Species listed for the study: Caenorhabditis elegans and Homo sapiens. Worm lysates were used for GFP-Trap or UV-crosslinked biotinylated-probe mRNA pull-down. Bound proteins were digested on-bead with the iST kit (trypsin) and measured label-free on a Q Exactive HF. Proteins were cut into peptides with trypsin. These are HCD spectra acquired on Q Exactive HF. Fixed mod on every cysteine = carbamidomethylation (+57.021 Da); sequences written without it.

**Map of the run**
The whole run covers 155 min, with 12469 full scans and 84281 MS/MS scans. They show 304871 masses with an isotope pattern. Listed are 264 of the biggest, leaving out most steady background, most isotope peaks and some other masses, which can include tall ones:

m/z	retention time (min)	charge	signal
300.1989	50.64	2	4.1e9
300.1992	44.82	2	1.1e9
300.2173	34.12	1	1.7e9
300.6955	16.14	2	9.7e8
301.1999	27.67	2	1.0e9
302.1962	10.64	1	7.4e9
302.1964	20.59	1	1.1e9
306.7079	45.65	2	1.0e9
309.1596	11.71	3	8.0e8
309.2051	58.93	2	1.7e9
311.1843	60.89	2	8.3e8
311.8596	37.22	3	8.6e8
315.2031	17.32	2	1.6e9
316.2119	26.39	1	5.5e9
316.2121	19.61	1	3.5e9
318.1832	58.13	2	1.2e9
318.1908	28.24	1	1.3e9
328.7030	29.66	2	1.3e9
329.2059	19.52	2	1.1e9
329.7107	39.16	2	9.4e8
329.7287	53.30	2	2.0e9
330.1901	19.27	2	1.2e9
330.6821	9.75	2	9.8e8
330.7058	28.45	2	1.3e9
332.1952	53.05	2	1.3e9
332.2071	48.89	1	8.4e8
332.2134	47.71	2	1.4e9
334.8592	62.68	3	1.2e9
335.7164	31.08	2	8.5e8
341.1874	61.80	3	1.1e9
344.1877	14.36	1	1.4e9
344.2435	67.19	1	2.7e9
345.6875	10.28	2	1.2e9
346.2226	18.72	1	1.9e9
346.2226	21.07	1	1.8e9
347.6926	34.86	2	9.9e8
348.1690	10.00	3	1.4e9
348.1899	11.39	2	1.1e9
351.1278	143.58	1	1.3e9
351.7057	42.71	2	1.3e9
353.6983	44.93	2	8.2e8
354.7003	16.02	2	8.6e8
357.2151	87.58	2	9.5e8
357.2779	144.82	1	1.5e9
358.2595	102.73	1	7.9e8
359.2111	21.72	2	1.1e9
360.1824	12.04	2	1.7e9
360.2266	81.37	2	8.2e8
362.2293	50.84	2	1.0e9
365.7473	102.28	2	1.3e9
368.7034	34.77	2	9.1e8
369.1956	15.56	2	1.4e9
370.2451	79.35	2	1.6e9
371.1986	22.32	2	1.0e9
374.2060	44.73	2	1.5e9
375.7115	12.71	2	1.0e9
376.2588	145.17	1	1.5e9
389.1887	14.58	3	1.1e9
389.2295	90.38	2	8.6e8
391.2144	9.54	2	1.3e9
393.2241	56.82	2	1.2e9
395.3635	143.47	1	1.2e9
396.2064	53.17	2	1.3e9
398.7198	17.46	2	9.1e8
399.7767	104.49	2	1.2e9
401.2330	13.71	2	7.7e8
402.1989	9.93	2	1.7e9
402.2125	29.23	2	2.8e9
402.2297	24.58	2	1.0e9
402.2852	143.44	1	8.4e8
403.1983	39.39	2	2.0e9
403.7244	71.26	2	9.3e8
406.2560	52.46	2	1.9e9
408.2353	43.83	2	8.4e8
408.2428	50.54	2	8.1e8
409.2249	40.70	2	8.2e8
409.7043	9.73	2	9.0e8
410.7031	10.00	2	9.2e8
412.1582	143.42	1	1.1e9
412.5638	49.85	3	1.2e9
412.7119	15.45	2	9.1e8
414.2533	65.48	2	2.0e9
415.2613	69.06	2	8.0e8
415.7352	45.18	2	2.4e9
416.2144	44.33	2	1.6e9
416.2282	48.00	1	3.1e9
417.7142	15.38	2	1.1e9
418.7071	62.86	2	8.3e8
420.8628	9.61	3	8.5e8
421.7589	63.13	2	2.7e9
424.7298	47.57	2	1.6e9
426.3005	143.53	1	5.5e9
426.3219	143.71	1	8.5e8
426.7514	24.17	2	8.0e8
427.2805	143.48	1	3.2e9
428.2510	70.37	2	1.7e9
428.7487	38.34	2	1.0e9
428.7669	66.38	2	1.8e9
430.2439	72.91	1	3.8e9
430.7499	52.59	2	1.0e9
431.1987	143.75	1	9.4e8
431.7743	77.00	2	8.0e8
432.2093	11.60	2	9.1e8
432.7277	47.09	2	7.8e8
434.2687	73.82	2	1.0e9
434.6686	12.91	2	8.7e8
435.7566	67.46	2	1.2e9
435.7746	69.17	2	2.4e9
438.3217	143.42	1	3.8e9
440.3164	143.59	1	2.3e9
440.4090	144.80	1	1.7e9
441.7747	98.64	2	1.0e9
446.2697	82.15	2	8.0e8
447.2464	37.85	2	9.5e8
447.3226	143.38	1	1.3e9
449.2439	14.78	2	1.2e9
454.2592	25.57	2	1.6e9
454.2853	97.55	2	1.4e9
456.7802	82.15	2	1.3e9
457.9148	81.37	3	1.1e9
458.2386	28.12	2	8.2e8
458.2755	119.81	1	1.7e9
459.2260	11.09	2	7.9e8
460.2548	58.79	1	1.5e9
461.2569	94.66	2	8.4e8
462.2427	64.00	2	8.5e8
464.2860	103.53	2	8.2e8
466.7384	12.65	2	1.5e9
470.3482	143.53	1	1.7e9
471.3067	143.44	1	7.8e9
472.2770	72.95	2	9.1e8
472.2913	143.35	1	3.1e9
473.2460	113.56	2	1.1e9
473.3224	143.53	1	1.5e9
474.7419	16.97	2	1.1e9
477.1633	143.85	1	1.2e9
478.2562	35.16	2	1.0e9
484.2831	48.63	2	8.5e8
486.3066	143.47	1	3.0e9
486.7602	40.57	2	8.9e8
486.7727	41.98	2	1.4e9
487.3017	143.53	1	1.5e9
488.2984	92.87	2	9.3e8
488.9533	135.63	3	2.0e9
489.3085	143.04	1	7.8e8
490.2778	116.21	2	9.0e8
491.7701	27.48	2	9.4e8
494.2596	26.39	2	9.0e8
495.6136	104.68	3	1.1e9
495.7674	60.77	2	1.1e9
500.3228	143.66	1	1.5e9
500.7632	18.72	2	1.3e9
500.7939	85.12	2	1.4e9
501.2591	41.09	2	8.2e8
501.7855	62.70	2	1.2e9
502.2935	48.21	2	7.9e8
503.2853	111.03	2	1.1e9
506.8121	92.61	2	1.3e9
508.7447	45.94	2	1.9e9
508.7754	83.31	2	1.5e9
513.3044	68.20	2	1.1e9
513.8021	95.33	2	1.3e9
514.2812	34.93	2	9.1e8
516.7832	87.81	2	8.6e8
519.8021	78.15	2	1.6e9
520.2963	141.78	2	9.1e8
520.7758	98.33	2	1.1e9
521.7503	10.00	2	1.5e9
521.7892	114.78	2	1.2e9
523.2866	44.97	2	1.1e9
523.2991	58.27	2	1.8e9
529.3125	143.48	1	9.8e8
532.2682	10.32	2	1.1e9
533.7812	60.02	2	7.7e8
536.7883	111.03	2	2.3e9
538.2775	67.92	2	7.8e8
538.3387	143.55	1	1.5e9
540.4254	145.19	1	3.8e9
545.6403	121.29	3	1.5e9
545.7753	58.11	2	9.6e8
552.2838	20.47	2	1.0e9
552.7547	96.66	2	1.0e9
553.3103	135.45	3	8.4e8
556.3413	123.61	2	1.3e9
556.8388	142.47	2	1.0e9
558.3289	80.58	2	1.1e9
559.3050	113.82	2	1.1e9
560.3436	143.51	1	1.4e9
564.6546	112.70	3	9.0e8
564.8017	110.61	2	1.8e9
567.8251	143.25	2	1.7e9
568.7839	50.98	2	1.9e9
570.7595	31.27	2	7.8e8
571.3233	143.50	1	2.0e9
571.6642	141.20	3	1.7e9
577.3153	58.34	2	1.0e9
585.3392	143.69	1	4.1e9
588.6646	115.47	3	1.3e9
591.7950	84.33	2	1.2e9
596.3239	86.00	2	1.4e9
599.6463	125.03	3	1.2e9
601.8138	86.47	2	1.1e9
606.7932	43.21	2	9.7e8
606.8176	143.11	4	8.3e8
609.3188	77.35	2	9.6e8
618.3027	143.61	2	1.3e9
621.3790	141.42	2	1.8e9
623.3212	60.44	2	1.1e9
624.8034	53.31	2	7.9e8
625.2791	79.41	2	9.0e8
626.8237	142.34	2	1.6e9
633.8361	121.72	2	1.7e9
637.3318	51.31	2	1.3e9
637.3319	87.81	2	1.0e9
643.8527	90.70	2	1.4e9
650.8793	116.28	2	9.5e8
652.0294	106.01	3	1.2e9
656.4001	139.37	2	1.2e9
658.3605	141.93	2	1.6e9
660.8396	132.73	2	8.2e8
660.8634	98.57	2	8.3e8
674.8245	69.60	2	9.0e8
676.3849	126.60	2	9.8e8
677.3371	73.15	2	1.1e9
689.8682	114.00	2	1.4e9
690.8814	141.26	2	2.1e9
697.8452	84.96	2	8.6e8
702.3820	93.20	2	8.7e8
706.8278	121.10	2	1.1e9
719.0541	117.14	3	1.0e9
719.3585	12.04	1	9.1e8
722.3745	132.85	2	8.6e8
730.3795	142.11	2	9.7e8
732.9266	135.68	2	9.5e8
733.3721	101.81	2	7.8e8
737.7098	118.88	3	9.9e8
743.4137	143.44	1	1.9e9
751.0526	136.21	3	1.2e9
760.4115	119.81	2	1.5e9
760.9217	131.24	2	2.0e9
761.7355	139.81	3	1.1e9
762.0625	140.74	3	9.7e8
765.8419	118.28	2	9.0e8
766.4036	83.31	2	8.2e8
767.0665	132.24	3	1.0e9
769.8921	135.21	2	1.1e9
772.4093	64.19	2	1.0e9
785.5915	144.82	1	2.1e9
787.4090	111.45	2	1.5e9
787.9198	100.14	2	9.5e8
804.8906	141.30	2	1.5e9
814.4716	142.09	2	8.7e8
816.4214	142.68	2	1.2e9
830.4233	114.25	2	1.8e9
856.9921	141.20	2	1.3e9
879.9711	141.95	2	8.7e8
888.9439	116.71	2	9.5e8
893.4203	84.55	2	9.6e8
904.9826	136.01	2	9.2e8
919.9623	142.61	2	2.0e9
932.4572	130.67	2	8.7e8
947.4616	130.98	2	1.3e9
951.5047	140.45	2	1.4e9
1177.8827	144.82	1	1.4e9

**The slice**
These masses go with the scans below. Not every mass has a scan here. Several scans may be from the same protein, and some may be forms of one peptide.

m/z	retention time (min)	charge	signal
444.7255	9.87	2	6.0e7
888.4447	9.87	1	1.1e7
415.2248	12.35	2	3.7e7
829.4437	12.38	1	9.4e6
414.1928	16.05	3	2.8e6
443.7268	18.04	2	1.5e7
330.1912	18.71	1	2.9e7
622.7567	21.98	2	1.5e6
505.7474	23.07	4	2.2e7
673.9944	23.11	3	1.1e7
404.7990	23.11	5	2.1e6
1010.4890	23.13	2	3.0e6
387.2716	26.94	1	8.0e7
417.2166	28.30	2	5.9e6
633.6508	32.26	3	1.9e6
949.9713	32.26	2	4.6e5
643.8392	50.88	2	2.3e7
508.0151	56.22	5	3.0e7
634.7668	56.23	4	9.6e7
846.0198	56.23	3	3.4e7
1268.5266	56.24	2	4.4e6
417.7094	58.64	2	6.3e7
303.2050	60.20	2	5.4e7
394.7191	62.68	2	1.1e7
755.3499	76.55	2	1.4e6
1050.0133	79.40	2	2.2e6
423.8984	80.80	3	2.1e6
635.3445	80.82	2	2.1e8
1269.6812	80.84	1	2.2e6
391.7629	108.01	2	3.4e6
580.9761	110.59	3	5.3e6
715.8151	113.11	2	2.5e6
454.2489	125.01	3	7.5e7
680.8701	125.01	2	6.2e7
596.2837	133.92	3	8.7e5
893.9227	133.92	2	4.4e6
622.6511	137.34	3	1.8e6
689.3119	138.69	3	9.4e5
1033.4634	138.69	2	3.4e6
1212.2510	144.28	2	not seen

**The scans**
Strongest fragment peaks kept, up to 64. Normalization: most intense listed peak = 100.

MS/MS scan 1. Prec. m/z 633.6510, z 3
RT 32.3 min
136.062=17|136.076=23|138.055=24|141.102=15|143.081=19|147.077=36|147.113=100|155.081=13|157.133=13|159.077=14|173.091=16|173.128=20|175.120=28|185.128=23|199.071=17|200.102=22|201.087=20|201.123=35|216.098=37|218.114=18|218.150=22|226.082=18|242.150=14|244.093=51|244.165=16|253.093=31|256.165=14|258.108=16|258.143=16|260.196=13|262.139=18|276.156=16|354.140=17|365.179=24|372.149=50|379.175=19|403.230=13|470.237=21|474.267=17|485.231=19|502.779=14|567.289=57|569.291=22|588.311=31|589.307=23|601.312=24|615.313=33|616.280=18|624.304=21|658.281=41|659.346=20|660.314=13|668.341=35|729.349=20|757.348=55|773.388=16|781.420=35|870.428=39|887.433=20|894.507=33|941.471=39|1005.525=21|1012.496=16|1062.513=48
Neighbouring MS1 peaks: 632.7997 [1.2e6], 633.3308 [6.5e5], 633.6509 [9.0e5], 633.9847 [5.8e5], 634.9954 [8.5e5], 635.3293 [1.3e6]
Interpreted peaks:
147.113 → y1
201.123 → y2-NH3
218.150 → y2
256.165 → internal LAA
379.175 → b6++
474.267 → y5
588.311 → y6
658.281 → b5
659.346 → y7
729.349 → a6
757.348 → b6
773.388 → y8
870.428 → b7
887.433 → y9
941.471 → b8
1012.496 → b9
Peptide call: EERDQVLAANNANGQAAK
Probability correct: 99%

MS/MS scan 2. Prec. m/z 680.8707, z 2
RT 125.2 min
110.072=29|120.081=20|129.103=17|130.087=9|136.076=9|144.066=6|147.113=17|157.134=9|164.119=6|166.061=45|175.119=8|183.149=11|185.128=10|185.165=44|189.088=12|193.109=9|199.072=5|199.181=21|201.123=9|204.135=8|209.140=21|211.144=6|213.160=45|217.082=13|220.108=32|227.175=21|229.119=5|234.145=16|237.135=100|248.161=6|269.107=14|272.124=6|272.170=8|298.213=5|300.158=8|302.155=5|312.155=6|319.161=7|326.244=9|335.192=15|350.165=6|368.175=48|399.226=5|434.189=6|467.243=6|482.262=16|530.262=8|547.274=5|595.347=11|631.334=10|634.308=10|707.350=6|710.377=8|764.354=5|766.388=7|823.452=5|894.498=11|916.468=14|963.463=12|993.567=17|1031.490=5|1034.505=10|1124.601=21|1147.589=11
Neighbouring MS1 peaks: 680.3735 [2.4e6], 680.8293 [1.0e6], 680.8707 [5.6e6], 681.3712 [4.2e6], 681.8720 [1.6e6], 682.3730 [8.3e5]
Interpreted peaks:
110.072 → imm(H)
120.081 → imm(F)
129.103 → y1-H2O
130.087 → y1-NH3
147.113 → y1
157.134 → internal AI-CO
185.128 → internal AI
189.088 → internal TS
201.123 → internal ID-CO
209.140 → a2
229.119 → internal ID
234.145 → y2
237.135 → b2
269.107 → internal HM
300.158 → internal AID
302.155 → internal MVA
335.192 → y3
350.165 → b3-H2O
368.175 → b3
399.226 → internal VAID
467.243 → b4
482.262 → y4
595.347 → y5
631.334 → y11++
710.377 → y6
766.388 → b7
823.452 → y7
894.498 → y8
993.567 → y9
1124.601 → y10
Peptide call: VHMVAIDIFTSK
Probability correct: 99%

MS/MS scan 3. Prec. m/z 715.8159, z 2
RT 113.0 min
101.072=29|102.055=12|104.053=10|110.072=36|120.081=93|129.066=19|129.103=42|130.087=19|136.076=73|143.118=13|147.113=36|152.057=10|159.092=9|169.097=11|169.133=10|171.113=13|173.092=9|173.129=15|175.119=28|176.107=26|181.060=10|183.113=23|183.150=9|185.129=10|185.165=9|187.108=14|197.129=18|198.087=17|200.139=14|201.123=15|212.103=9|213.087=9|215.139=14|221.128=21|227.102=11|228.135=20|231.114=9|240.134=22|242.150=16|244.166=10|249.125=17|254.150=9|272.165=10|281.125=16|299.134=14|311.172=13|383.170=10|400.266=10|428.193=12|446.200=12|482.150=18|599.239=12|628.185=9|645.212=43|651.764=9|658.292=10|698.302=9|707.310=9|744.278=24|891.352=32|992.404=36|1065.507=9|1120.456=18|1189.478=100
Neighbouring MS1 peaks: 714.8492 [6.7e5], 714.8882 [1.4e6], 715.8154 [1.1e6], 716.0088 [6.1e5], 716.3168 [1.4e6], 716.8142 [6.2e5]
Interpreted peaks: -
Peptide call: unidentified

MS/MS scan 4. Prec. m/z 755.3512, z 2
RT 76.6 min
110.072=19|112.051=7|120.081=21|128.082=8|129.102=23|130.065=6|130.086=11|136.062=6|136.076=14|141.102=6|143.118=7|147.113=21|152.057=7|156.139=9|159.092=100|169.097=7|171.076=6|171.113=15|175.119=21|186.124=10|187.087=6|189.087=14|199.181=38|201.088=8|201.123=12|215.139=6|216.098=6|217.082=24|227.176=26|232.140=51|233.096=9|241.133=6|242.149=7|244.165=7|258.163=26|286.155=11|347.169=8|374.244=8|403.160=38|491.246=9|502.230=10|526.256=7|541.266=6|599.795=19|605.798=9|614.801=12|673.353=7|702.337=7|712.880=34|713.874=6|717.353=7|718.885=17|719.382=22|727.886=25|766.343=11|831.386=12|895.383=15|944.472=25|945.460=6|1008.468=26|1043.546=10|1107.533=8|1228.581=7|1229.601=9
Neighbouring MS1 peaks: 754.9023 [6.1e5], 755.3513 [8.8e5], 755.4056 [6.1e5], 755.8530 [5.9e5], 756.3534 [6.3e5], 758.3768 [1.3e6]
Interpreted peaks:
129.102 → y1-H2O
130.086 → y1-NH3
147.113 → y1
159.092 → imm(W)
189.087 → a2
217.082 → b2
403.160 → b3
491.246 → y4
502.230 → b4
766.343 → y6
831.386 → y7-CH4SO
895.383 → y7
944.472 → y8-CH4SO
1008.468 → y8
1107.533 → y9
Peptide call: SEWVLEM[Oxidation]QNTEK
Probability correct: 99%

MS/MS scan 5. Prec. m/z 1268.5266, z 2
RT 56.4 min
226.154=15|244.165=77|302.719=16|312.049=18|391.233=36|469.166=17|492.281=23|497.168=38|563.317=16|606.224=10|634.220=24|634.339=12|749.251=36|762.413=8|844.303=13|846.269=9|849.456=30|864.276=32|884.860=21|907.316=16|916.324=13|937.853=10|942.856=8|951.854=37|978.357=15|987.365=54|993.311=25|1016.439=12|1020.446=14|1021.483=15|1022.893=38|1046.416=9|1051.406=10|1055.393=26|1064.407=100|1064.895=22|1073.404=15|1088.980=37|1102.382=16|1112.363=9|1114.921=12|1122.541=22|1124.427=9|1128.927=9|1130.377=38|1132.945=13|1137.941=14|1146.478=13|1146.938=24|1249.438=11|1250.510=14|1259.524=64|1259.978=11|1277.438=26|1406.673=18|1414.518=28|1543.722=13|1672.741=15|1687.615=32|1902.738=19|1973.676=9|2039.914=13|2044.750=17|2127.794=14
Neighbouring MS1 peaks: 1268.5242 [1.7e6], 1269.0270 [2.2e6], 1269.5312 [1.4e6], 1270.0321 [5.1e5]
Interpreted peaks:
226.154 → y2-H2O
244.165 → y2
391.233 → y3
469.166 → a4
492.281 → y4
497.168 → b4
563.317 → y5
606.224 → a5
634.220 → b5
749.251 → b6
762.413 → y8
844.303 → b14++
846.269 → b7-H2O
849.456 → y9
864.276 → b7
907.316 → b16-H2O++
916.324 → b16++
942.856 → b17-H2O++
951.854 → b17++
978.357 → b18-H2O++
987.365 → b18++
993.311 → b8
1020.446 → y19++
1021.483 → y11
1022.893 → b19++
1064.407 → b20-H2O++
1073.404 → b20++
1088.980 → y20++
1102.382 → a9
1112.363 → b9-H2O
1122.541 → y12
1130.377 → b9
1137.941 → b21-H2O++
1146.478 → y21++
1146.938 → b21++
1259.524 → precursor-H2O++
1277.438 → b10
1406.673 → y14
1414.518 → b11
1543.722 → y15
1672.741 → y16
1687.615 → b14
2039.914 → y19
2044.750 → b19
2127.794 → b20-H2O
Peptide call: [Acetyl]-SDDHHDDEHFHTGDSGAAATFPK
Probability correct: 99%

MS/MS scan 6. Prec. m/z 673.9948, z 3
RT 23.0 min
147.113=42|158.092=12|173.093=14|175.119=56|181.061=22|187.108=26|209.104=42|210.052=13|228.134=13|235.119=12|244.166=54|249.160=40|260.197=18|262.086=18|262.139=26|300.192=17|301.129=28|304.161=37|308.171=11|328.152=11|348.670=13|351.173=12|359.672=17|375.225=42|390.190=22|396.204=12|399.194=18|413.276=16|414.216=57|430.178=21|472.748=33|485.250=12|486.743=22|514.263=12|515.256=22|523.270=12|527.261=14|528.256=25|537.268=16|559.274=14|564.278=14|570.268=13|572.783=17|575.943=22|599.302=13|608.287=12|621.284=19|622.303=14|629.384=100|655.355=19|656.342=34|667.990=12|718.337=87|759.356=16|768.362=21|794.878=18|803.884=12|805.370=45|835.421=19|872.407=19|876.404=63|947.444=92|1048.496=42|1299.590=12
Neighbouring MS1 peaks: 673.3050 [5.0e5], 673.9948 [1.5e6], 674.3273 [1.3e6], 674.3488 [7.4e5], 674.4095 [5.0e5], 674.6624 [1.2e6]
Interpreted peaks:
158.092 → y1-NH3
173.093 → internal TA
175.119 → y1
209.104 → internal HA
249.160 → a2
301.129 → internal YH
304.161 → y2
308.171 → internal AHV
359.672 → y6++
396.204 → b3-H2O
414.216 → b3
485.250 → b4
486.743 → b8++
528.256 → b9-H2O++
537.268 → b9++
564.278 → b10-NH3++
572.783 → b10++
599.302 → b11-H2O++
621.284 → y5
622.303 → b5
667.990 → precursor-H2O+++
718.337 → y6
759.356 → y14-H2O++
768.362 → y14++
794.878 → y15-H2O++
803.884 → y15++
805.370 → y7
835.421 → b7
872.407 → y16++
876.404 → y8
947.444 → y9
1048.496 → y10
1299.590 → y12
Peptide call: IYHAHVNHTAASPSTEER
Probability correct: 99%

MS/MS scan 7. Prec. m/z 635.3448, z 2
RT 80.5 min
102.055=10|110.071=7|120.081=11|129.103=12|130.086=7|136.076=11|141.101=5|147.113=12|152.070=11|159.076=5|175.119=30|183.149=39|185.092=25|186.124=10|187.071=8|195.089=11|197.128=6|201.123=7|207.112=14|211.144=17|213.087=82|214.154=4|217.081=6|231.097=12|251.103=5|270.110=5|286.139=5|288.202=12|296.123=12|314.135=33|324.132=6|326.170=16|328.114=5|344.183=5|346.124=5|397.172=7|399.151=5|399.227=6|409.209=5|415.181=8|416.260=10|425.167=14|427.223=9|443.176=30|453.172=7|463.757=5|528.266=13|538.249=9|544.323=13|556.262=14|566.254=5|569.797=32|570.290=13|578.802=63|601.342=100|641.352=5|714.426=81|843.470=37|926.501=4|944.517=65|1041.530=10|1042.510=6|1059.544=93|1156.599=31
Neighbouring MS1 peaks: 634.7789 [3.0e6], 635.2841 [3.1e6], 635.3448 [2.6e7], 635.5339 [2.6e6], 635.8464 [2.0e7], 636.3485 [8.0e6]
Interpreted peaks:
102.055 → imm(E)
175.119 → y1
183.149 → a2
185.092 → internal PD-CO
211.144 → b2
213.087 → internal PD
217.081 → internal DT
231.097 → internal TE
288.202 → y2
296.123 → internal PDT-H2O
314.135 → internal PDT
326.170 → b3
328.114 → internal DTE-H2O
344.183 → internal TEL
346.124 → internal DTE
399.227 → a4
409.209 → b4-H2O
416.260 → y3
427.223 → b4
443.176 → internal PDTE
463.757 → y8-H2O++
528.266 → a5
538.249 → b5-H2O
544.323 → y4
556.262 → b5
569.797 → y10-H2O++
570.290 → y10-NH3++
578.802 → y10++
601.342 → y5
714.426 → y6
843.470 → y7
926.501 → y8-H2O
944.517 → y8
1041.530 → y9-H2O
1042.510 → y9-NH3
1059.544 → y9
1156.599 → y10
Peptide call: LPDTELGQQIR
Probability correct: 99%

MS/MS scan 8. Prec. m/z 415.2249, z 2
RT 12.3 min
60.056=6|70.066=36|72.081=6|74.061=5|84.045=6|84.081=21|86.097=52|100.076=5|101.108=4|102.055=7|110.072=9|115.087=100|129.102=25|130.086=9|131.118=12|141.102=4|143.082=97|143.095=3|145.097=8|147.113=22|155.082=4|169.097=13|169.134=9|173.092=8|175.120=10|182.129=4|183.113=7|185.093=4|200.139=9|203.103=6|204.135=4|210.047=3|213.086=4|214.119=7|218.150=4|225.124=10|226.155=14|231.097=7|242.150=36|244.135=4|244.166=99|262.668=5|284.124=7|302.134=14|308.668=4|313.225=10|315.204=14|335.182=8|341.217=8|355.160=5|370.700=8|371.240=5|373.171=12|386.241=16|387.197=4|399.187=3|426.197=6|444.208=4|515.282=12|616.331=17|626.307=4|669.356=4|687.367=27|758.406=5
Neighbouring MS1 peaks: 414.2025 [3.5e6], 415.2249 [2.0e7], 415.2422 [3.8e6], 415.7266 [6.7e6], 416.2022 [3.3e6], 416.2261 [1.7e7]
Interpreted peaks:
70.066 → imm(P)
74.061 → imm(T)
84.045 → imm(E-H2O)
84.081 → imm(K-NH3)
101.108 → imm(K)
102.055 → imm(E)
115.087 → a2
129.102 → y1-H2O
130.086 → y1-NH3
141.102 → internal AP-CO
143.082 → b2
145.097 → internal AT-CO
147.113 → y1
155.082 → internal AT-H2O
169.097 → internal AP
173.092 → internal AT
203.103 → internal TE-CO
213.086 → internal TE-H2O
214.119 → b3
226.155 → y2-H2O
231.097 → internal TE
244.166 → y2
284.124 → internal ATE-H2O
302.134 → internal ATE
308.668 → y6++
315.204 → y3
335.182 → y7-H2O++
370.700 → y8-H2O++
373.171 → internal AATE
386.241 → y4
426.197 → b5-H2O
444.208 → b5
515.282 → y5
616.331 → y6
669.356 → y7-H2O
687.367 → y7
758.406 → y8
Peptide call: AAATEAAPK
Probability correct: 99%

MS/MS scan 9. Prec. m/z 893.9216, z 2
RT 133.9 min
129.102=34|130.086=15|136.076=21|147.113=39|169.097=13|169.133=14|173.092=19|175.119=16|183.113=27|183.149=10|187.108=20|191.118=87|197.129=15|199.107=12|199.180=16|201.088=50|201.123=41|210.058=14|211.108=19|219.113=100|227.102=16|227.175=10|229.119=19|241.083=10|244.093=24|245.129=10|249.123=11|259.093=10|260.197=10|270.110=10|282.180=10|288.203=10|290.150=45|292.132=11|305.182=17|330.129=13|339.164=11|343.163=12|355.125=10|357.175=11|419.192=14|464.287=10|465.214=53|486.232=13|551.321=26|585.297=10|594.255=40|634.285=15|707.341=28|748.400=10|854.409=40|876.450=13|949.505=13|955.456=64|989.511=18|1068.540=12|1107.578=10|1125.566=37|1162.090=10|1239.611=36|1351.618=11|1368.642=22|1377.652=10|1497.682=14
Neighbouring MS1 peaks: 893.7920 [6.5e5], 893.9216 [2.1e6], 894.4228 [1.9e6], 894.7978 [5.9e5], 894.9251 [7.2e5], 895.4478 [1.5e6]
Interpreted peaks:
129.102 → y1-H2O
130.086 → y1-NH3
147.113 → y1
173.092 → internal AE-CO
191.118 → a2
201.088 → internal AE
201.123 → y2-NH3
219.113 → b2
241.083 → internal EE-H2O
244.093 → internal EN
249.123 → internal TF
259.093 → internal EE
290.150 → b3
305.182 → y3
330.129 → internal AEE
419.192 → b4
465.214 → y4
594.255 → y5
707.341 → y6
854.409 → y7
955.456 → y8
1068.540 → y9
1125.566 → y10
1239.611 → y11
1351.618 → y12-NH3
1368.642 → y12
1497.682 → y13
Peptide call: AFAEENGLTFLECSAK
Probability correct: 99%

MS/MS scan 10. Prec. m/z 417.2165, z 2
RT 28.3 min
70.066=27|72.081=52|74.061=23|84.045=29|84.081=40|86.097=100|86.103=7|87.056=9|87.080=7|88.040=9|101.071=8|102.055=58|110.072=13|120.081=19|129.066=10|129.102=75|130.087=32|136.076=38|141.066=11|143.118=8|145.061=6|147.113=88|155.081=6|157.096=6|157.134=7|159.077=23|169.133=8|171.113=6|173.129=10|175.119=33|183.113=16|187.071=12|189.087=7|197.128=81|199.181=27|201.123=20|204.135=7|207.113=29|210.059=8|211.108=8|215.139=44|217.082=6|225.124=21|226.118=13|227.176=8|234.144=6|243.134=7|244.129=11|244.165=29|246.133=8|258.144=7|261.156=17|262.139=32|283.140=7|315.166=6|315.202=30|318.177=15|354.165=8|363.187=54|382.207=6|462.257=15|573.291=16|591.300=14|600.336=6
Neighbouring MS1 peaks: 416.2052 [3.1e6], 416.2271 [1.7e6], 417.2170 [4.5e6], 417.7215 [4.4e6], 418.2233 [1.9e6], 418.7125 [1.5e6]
Interpreted peaks: -
Peptide call: none found

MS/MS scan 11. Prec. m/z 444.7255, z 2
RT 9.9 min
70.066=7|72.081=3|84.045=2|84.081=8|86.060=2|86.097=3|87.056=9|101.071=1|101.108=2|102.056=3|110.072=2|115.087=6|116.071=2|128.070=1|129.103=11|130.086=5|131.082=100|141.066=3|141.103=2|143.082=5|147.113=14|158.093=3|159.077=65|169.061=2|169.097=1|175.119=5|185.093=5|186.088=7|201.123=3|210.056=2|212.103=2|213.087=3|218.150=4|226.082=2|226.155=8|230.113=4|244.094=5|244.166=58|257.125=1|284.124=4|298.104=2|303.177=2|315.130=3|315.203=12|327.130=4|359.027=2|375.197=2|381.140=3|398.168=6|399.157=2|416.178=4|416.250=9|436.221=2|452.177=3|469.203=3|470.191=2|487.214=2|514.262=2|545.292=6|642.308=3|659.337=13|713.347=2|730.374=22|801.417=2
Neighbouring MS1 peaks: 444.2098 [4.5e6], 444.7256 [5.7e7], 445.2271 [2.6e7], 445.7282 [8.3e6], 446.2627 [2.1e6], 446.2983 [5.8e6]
Interpreted peaks:
70.066 → imm(P)
84.045 → imm(E-H2O)
84.081 → imm(K-NH3)
87.056 → imm(N)
101.108 → imm(K)
102.056 → imm(E)
115.087 → internal AA-CO
129.103 → y1-H2O
130.086 → y1-NH3
131.082 → a2
141.066 → b2-H2O
141.103 → internal AP-CO
143.082 → internal AA
147.113 → y1
158.093 → internal AN-CO
159.077 → b2
169.097 → internal AP
186.088 → internal AN
212.103 → b3-H2O
226.082 → internal NE-H2O
226.155 → y2-H2O
230.113 → b3
244.094 → internal NE
244.166 → y2
257.125 → internal AAN
315.130 → internal ANE
315.203 → y3
327.130 → b4-NH3
416.178 → internal ANET
416.250 → y4
545.292 → y5
642.308 → y6-NH3
659.337 → y6
713.347 → y7-NH3
730.374 → y7
801.417 → y8
Peptide call: SAANETAPK
Probability correct: 99%

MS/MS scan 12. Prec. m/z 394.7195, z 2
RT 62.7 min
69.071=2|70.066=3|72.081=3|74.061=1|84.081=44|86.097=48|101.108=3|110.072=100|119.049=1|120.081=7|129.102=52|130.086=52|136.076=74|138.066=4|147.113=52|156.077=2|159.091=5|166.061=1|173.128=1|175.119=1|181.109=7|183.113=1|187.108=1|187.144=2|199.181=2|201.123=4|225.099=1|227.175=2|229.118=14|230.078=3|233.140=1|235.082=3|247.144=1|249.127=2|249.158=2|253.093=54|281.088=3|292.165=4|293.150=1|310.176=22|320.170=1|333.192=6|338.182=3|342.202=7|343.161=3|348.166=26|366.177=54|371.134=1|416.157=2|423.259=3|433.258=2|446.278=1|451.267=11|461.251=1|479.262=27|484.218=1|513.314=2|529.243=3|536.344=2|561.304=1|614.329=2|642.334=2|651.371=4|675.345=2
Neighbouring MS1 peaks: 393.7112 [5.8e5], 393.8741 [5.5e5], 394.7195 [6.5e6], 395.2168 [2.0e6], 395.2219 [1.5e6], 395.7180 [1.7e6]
Interpreted peaks:
84.081 → imm(K-NH3)
86.097 → imm(L/I)
101.108 → imm(K)
129.102 → y1-H2O
130.086 → y1-NH3
147.113 → y1
159.091 → imm(W)
201.123 → a2
229.118 → b2
230.078 → internal DGG
338.182 → y6++
343.161 → b4
416.157 → internal DGGW
446.278 → y3
529.243 → b5
614.329 → a6
642.334 → b6
675.345 → y6
Peptide call: LDGGWLK
Probability correct: 90%

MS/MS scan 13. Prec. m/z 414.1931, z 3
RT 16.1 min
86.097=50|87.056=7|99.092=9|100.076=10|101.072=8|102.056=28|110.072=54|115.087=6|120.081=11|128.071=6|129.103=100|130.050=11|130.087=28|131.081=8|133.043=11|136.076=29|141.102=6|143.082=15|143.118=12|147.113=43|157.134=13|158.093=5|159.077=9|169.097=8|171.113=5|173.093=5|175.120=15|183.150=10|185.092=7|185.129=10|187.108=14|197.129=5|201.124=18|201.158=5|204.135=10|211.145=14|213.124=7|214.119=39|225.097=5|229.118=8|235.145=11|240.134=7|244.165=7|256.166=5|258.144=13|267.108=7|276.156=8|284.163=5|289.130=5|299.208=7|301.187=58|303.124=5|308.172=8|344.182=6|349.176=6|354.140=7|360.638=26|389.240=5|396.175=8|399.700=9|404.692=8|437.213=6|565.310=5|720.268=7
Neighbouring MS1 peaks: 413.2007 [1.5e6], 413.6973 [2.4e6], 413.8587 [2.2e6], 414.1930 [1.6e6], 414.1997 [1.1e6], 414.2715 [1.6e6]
Interpreted peaks: -
Peptide call: unidentified

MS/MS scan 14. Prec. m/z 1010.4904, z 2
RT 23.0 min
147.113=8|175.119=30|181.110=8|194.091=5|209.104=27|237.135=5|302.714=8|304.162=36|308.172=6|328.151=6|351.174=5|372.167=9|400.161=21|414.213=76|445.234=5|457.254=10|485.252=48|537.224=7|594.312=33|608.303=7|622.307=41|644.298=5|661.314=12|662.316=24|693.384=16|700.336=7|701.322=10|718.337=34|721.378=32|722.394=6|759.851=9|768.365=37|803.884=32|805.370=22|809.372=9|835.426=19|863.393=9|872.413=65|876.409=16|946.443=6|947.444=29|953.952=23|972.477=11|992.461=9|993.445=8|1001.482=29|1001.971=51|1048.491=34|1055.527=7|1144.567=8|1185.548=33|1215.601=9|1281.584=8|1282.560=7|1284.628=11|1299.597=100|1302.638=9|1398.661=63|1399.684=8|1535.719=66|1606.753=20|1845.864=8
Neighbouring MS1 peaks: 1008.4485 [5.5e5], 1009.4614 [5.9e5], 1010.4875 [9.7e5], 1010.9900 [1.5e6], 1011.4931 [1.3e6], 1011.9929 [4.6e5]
The same neutral mass as scan 6, at another charge and at about the same time. The peaks in common include that scan's y7, y8, y9, y10, y12, y14++, y15++ and y16++.
Interpreted peaks:
175.119 → y1
181.110 → internal HA-CO
209.104 → internal HA
237.135 → internal HV
304.162 → y2
308.172 → internal AHV
372.167 → internal YHA
414.213 → b3
445.234 → internal HAHV
457.254 → a4
485.252 → b4
594.312 → a5
608.303 → b11++
622.307 → b5
693.384 → a6
718.337 → y6
721.378 → b6
759.851 → y14-NH3++
768.365 → y14++
803.884 → y15++
805.370 → y7
835.426 → b7
872.413 → y16++
876.409 → y8
947.444 → y9
953.952 → y17++
972.477 → b8
1001.482 → precursor-H2O++
1001.971 → precursor-NH3++
1048.491 → y10
1055.527 → b9-H2O
1144.567 → b10
1185.548 → y11
1215.601 → b11
1281.584 → y12-H2O
1282.560 → y12-NH3
1284.628 → b12-H2O
1299.597 → y12
1302.638 → b12
1398.661 → y13
1399.684 → b13
1535.719 → y14
1606.753 → y15
1845.864 → b17
Peptide call: IYHAHVNHTAASPSTEER
Probability correct: 99%

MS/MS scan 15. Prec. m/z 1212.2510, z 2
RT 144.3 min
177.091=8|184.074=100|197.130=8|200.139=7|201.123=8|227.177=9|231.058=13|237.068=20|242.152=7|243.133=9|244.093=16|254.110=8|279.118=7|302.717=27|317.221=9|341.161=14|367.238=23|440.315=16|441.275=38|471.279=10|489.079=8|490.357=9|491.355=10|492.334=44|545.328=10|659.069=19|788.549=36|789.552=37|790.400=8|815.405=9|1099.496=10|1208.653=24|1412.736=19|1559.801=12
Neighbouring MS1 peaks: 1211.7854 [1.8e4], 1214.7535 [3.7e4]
Interpreted peaks: -
Peptide call: no confident match

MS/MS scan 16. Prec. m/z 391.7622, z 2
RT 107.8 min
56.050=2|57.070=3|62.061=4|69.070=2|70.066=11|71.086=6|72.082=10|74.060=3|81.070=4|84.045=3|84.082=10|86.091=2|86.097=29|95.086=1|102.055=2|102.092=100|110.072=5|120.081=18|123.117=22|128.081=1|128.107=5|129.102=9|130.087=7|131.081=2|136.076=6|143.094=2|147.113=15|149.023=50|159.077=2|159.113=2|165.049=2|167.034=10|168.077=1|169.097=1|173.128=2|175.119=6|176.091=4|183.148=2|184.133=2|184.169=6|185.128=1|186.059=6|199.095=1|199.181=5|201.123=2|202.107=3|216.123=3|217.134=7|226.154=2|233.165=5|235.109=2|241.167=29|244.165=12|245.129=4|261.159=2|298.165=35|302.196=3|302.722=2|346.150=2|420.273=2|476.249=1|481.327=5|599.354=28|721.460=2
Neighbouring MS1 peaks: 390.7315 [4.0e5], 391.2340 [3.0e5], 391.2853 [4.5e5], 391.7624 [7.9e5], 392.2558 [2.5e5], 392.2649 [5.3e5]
Interpreted peaks: -
Peptide call: no confident match

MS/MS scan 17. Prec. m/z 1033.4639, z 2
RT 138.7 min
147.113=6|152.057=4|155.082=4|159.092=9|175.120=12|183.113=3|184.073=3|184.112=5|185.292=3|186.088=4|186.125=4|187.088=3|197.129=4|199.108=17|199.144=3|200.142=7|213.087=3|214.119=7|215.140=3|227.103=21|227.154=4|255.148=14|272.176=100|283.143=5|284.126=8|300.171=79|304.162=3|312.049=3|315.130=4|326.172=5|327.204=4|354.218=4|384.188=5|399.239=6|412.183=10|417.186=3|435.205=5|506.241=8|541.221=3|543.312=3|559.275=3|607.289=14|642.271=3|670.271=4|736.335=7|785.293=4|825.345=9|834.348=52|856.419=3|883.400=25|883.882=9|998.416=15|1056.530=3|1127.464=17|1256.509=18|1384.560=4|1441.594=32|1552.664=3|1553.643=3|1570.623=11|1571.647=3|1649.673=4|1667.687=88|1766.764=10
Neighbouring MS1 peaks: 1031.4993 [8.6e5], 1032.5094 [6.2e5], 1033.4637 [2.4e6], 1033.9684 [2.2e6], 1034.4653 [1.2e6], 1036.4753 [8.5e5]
Interpreted peaks:
159.092 → imm(W)
175.120 → y1
186.088 → internal GQ
197.129 → internal VP
199.108 → internal PE-CO
227.103 → internal PE
272.176 → a2
284.126 → internal PEG
300.171 → b2
304.162 → y2
315.130 → internal EGQ
326.172 → internal VPE
399.239 → b3
412.183 → internal PEGQ
435.205 → y3
506.241 → y4
607.289 → y5
670.271 → internal PEGQEE
736.335 → y6
825.345 → y14-H2O++
834.348 → y14++
883.400 → y7
883.882 → y15++
998.416 → y8
1127.464 → y9
1256.509 → y10
1384.560 → y11
1441.594 → y12
1570.623 → y13
1649.673 → y14-H2O
1667.687 → y14
1766.764 → y15
Peptide call: WIVPEGQEEDFETAMER
Probability correct: 99%

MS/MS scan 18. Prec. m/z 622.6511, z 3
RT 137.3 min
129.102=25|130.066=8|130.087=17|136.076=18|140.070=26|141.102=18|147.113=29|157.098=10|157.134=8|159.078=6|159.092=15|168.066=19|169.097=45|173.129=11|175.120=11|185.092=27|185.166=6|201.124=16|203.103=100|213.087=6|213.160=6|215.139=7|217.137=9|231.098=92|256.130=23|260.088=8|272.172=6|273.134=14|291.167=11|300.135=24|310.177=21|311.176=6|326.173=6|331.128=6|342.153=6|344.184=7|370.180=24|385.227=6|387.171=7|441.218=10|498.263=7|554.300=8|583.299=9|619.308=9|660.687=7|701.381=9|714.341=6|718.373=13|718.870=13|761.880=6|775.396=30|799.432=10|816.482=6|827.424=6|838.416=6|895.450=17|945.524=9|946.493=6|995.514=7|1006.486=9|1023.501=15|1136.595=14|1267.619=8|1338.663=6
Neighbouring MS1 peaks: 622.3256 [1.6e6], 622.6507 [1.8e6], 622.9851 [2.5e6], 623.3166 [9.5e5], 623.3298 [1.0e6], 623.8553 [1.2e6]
Interpreted peaks:
129.102 → y1-H2O
130.087 → y1-NH3
136.076 → imm(Y)
141.102 → internal PA-CO
147.113 → y1
157.098 → internal SP-CO
169.097 → internal PA
173.129 → internal LS-CO
185.092 → internal SP
201.124 → internal LS
203.103 → a2
213.087 → b2-H2O
231.098 → b2
256.130 → internal SPA
310.177 → y2
326.173 → b3-H2O
344.184 → b3
387.171 → internal SPAM
441.218 → y3
554.300 → y4
701.381 → y5
718.373 → y12++
718.870 → y12++ isotope
761.880 → y13++
838.416 → y6
895.450 → y7
1006.486 → y8-NH3
1023.501 → y8
1136.595 → y9
1267.619 → y10
1338.663 → y11
Peptide call: TELSPAMIQGHFLMYK
Probability correct: 99%

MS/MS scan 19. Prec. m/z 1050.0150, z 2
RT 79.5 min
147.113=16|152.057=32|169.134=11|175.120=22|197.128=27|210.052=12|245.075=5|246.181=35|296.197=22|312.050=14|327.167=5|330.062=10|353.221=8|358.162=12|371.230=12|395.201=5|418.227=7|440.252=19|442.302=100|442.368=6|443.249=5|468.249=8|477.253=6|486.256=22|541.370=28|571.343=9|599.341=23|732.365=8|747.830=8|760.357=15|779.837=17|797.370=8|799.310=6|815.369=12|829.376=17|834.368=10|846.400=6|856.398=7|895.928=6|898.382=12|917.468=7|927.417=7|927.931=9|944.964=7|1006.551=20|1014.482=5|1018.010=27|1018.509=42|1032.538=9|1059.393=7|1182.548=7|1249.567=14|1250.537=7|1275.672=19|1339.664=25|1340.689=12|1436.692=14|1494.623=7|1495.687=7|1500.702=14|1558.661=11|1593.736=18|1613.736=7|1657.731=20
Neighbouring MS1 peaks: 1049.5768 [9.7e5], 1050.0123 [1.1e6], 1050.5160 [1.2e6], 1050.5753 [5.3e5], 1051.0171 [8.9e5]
Interpreted peaks: -
Peptide call: no peptide assigned

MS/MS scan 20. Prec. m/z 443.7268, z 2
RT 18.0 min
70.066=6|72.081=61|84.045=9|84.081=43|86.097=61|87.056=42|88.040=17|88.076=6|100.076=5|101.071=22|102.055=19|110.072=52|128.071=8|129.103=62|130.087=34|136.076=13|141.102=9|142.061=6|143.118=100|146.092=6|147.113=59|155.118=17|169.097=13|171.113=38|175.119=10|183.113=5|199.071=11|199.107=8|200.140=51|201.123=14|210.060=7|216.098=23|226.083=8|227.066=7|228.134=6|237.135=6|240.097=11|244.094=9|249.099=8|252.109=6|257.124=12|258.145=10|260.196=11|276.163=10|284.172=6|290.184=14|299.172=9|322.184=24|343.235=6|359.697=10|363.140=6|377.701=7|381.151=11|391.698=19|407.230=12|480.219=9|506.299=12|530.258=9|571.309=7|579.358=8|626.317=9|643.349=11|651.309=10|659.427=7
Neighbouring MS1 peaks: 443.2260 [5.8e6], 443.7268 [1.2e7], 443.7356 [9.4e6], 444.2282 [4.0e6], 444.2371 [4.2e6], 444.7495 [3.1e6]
Interpreted peaks:
72.081 → imm(V)
84.045 → imm(E-H2O)
84.081 → imm(K-NH3)
86.097 → imm(L/I)
87.056 → a1
102.055 → imm(E)
110.072 → imm(H)
129.103 → y1-H2O
130.087 → y1-NH3
147.113 → y1
216.098 → a2
226.083 → b2-H2O
227.066 → b2-NH3
244.094 → b2
260.196 → y2
290.184 → y5-CH4SO++
322.184 → y5++
343.235 → y3-CH4SO
363.140 → b3-H2O
377.701 → y6-H2O++
381.151 → b3
407.230 → y3
480.219 → b4
506.299 → y4
579.358 → y5-CH4SO
643.349 → y5
Peptide call: NEHVM[Oxidation]IK
Probability correct: 99%

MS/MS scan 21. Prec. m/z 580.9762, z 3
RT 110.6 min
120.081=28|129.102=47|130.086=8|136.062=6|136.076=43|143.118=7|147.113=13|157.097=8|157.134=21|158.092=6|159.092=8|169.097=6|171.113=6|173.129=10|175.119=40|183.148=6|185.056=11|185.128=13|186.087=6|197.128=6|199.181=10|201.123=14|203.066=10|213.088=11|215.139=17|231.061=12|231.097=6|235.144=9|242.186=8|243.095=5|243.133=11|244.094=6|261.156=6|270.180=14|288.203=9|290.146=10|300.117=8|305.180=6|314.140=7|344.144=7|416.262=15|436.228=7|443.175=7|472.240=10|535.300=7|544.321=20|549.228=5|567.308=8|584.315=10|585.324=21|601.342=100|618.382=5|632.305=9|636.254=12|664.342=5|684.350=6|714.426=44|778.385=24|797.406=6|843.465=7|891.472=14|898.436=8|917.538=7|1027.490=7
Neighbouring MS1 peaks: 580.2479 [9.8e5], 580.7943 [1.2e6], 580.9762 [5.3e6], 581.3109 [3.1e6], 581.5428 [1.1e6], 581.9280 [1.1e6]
Against scan 7, the neutral mass is about 471.23 Da heavier. The peaks in common include scan 7's y1, y2, y3, y4, y5, y6 and y7. Shifted by that mass: that scan's b3 to 797.406 (b7 here), b5 to 1027.490 (b9 here).
Interpreted peaks:
158.092 → y1-NH3
175.119 → y1
203.066 → a2
231.061 → b2
288.203 → y2
344.144 → b3
416.262 → y3
443.175 → internal PDTE
472.240 → b4
544.321 → y4
584.315 → y5-NH3
585.324 → b5
601.342 → y5
714.426 → y6
797.406 → b7
843.465 → y7
1027.490 → b9
Peptide call: DDLKLPDTELGQQIR
Probability correct: 99%

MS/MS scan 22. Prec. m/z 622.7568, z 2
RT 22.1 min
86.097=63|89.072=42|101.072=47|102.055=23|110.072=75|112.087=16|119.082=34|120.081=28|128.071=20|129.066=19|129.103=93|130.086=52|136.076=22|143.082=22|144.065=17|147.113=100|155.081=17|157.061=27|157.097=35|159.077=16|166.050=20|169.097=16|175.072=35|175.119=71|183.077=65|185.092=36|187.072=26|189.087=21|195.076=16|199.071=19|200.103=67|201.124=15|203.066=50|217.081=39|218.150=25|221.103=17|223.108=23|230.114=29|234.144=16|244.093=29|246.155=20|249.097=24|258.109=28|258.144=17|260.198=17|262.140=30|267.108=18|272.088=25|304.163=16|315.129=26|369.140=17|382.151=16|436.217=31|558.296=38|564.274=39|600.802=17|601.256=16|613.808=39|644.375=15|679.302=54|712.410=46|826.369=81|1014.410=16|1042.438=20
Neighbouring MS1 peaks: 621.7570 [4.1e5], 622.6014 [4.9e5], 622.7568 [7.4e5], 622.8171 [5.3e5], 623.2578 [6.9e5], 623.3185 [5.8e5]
Interpreted peaks:
101.072 → imm(Q)
102.055 → imm(E)
112.087 → imm(R-NH3)
120.081 → imm(F)
175.072 → a2
175.119 → y1
203.066 → b2
272.088 → b3-H2O
436.217 → y4
564.274 → y5
679.302 → y6
826.369 → y7
1042.438 → y9
Peptide call: SDSEFDQSSSR
Probability correct: 99%

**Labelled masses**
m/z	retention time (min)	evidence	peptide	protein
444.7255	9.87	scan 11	SAANETAPK	hil-5
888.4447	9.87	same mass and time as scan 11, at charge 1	SAANETAPK	hil-5
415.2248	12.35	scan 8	AAATEAAPK	hil-5
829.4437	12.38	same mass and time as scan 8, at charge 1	AAATEAAPK	hil-5
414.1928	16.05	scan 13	not assigned	-
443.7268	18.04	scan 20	NEHVM[Oxidation]IK	iff-2
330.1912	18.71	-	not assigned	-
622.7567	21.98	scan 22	SDSEFDQSSSR	ain-2
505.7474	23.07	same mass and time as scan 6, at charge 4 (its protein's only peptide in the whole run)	IYHAHVNHTAASPSTEER	gyg-1 (rests on one peptide)
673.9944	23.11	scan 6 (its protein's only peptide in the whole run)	IYHAHVNHTAASPSTEER	gyg-1 (rests on one peptide)
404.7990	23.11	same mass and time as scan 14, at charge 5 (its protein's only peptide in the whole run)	IYHAHVNHTAASPSTEER	gyg-1 (rests on one peptide)
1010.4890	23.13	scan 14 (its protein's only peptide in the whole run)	IYHAHVNHTAASPSTEER	gyg-1 (rests on one peptide)
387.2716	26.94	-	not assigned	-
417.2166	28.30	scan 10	not assigned	-
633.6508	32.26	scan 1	EERDQVLAANNANGQAAK	vha-15
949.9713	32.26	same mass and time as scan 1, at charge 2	EERDQVLAANNANGQAAK	vha-15
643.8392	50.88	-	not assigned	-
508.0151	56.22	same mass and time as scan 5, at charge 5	[Acetyl]-SDDHHDDEHFHTGDSGAAATFPK	iff-2
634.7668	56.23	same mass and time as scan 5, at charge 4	[Acetyl]-SDDHHDDEHFHTGDSGAAATFPK	iff-2
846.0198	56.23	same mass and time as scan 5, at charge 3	[Acetyl]-SDDHHDDEHFHTGDSGAAATFPK	iff-2
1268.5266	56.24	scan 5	[Acetyl]-SDDHHDDEHFHTGDSGAAATFPK	iff-2
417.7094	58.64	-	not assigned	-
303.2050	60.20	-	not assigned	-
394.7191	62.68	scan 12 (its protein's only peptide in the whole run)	LDGGWLK	ABCA2 (rests on one peptide)
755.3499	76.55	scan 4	SEWVLEM[Oxidation]QNTEK	CHCH domain-containing protein (V6CJI3)
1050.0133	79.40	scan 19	not assigned	-
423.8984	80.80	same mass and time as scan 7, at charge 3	LPDTELGQQIR	iff-2
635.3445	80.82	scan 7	LPDTELGQQIR	iff-2
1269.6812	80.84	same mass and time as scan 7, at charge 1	LPDTELGQQIR	iff-2
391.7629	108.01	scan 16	not assigned	-
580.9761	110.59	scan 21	DDLKLPDTELGQQIR	iff-2
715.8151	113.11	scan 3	not assigned	-
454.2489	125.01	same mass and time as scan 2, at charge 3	VHMVAIDIFTSK	iff-2
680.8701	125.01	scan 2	VHMVAIDIFTSK	iff-2
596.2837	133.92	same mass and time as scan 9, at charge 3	AFAEENGLTFLECSAK	rab-14
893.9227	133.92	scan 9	AFAEENGLTFLECSAK	rab-14
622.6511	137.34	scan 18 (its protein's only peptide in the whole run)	TELSPAMIQGHFLMYK	bcs-1 (rests on one peptide)
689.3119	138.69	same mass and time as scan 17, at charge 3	WIVPEGQEEDFETAMER	ain-2
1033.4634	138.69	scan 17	WIVPEGQEEDFETAMER	ain-2
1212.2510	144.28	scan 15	not assigned	-

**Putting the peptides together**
- Scans 2, 5, 7, 20 and 21: 5 peptides of Eukaryotic translation initiation factor 5A-2 (iff-2, Q20751). These scans cover residues 2-24, 32-38, 60-71 and 115-129 of its 161 residues.
- Scans 8 and 11: 2 peptides of Histone H1.5 (hil-5, O01833). These scans cover residues 183-191 and 193-201 of its 225 residues.
- Scans 17 and 22: 2 peptides of ALG-1 (ain-2, H2KY58). These scans cover residues 338-354 and 420-430 of its 748 residues.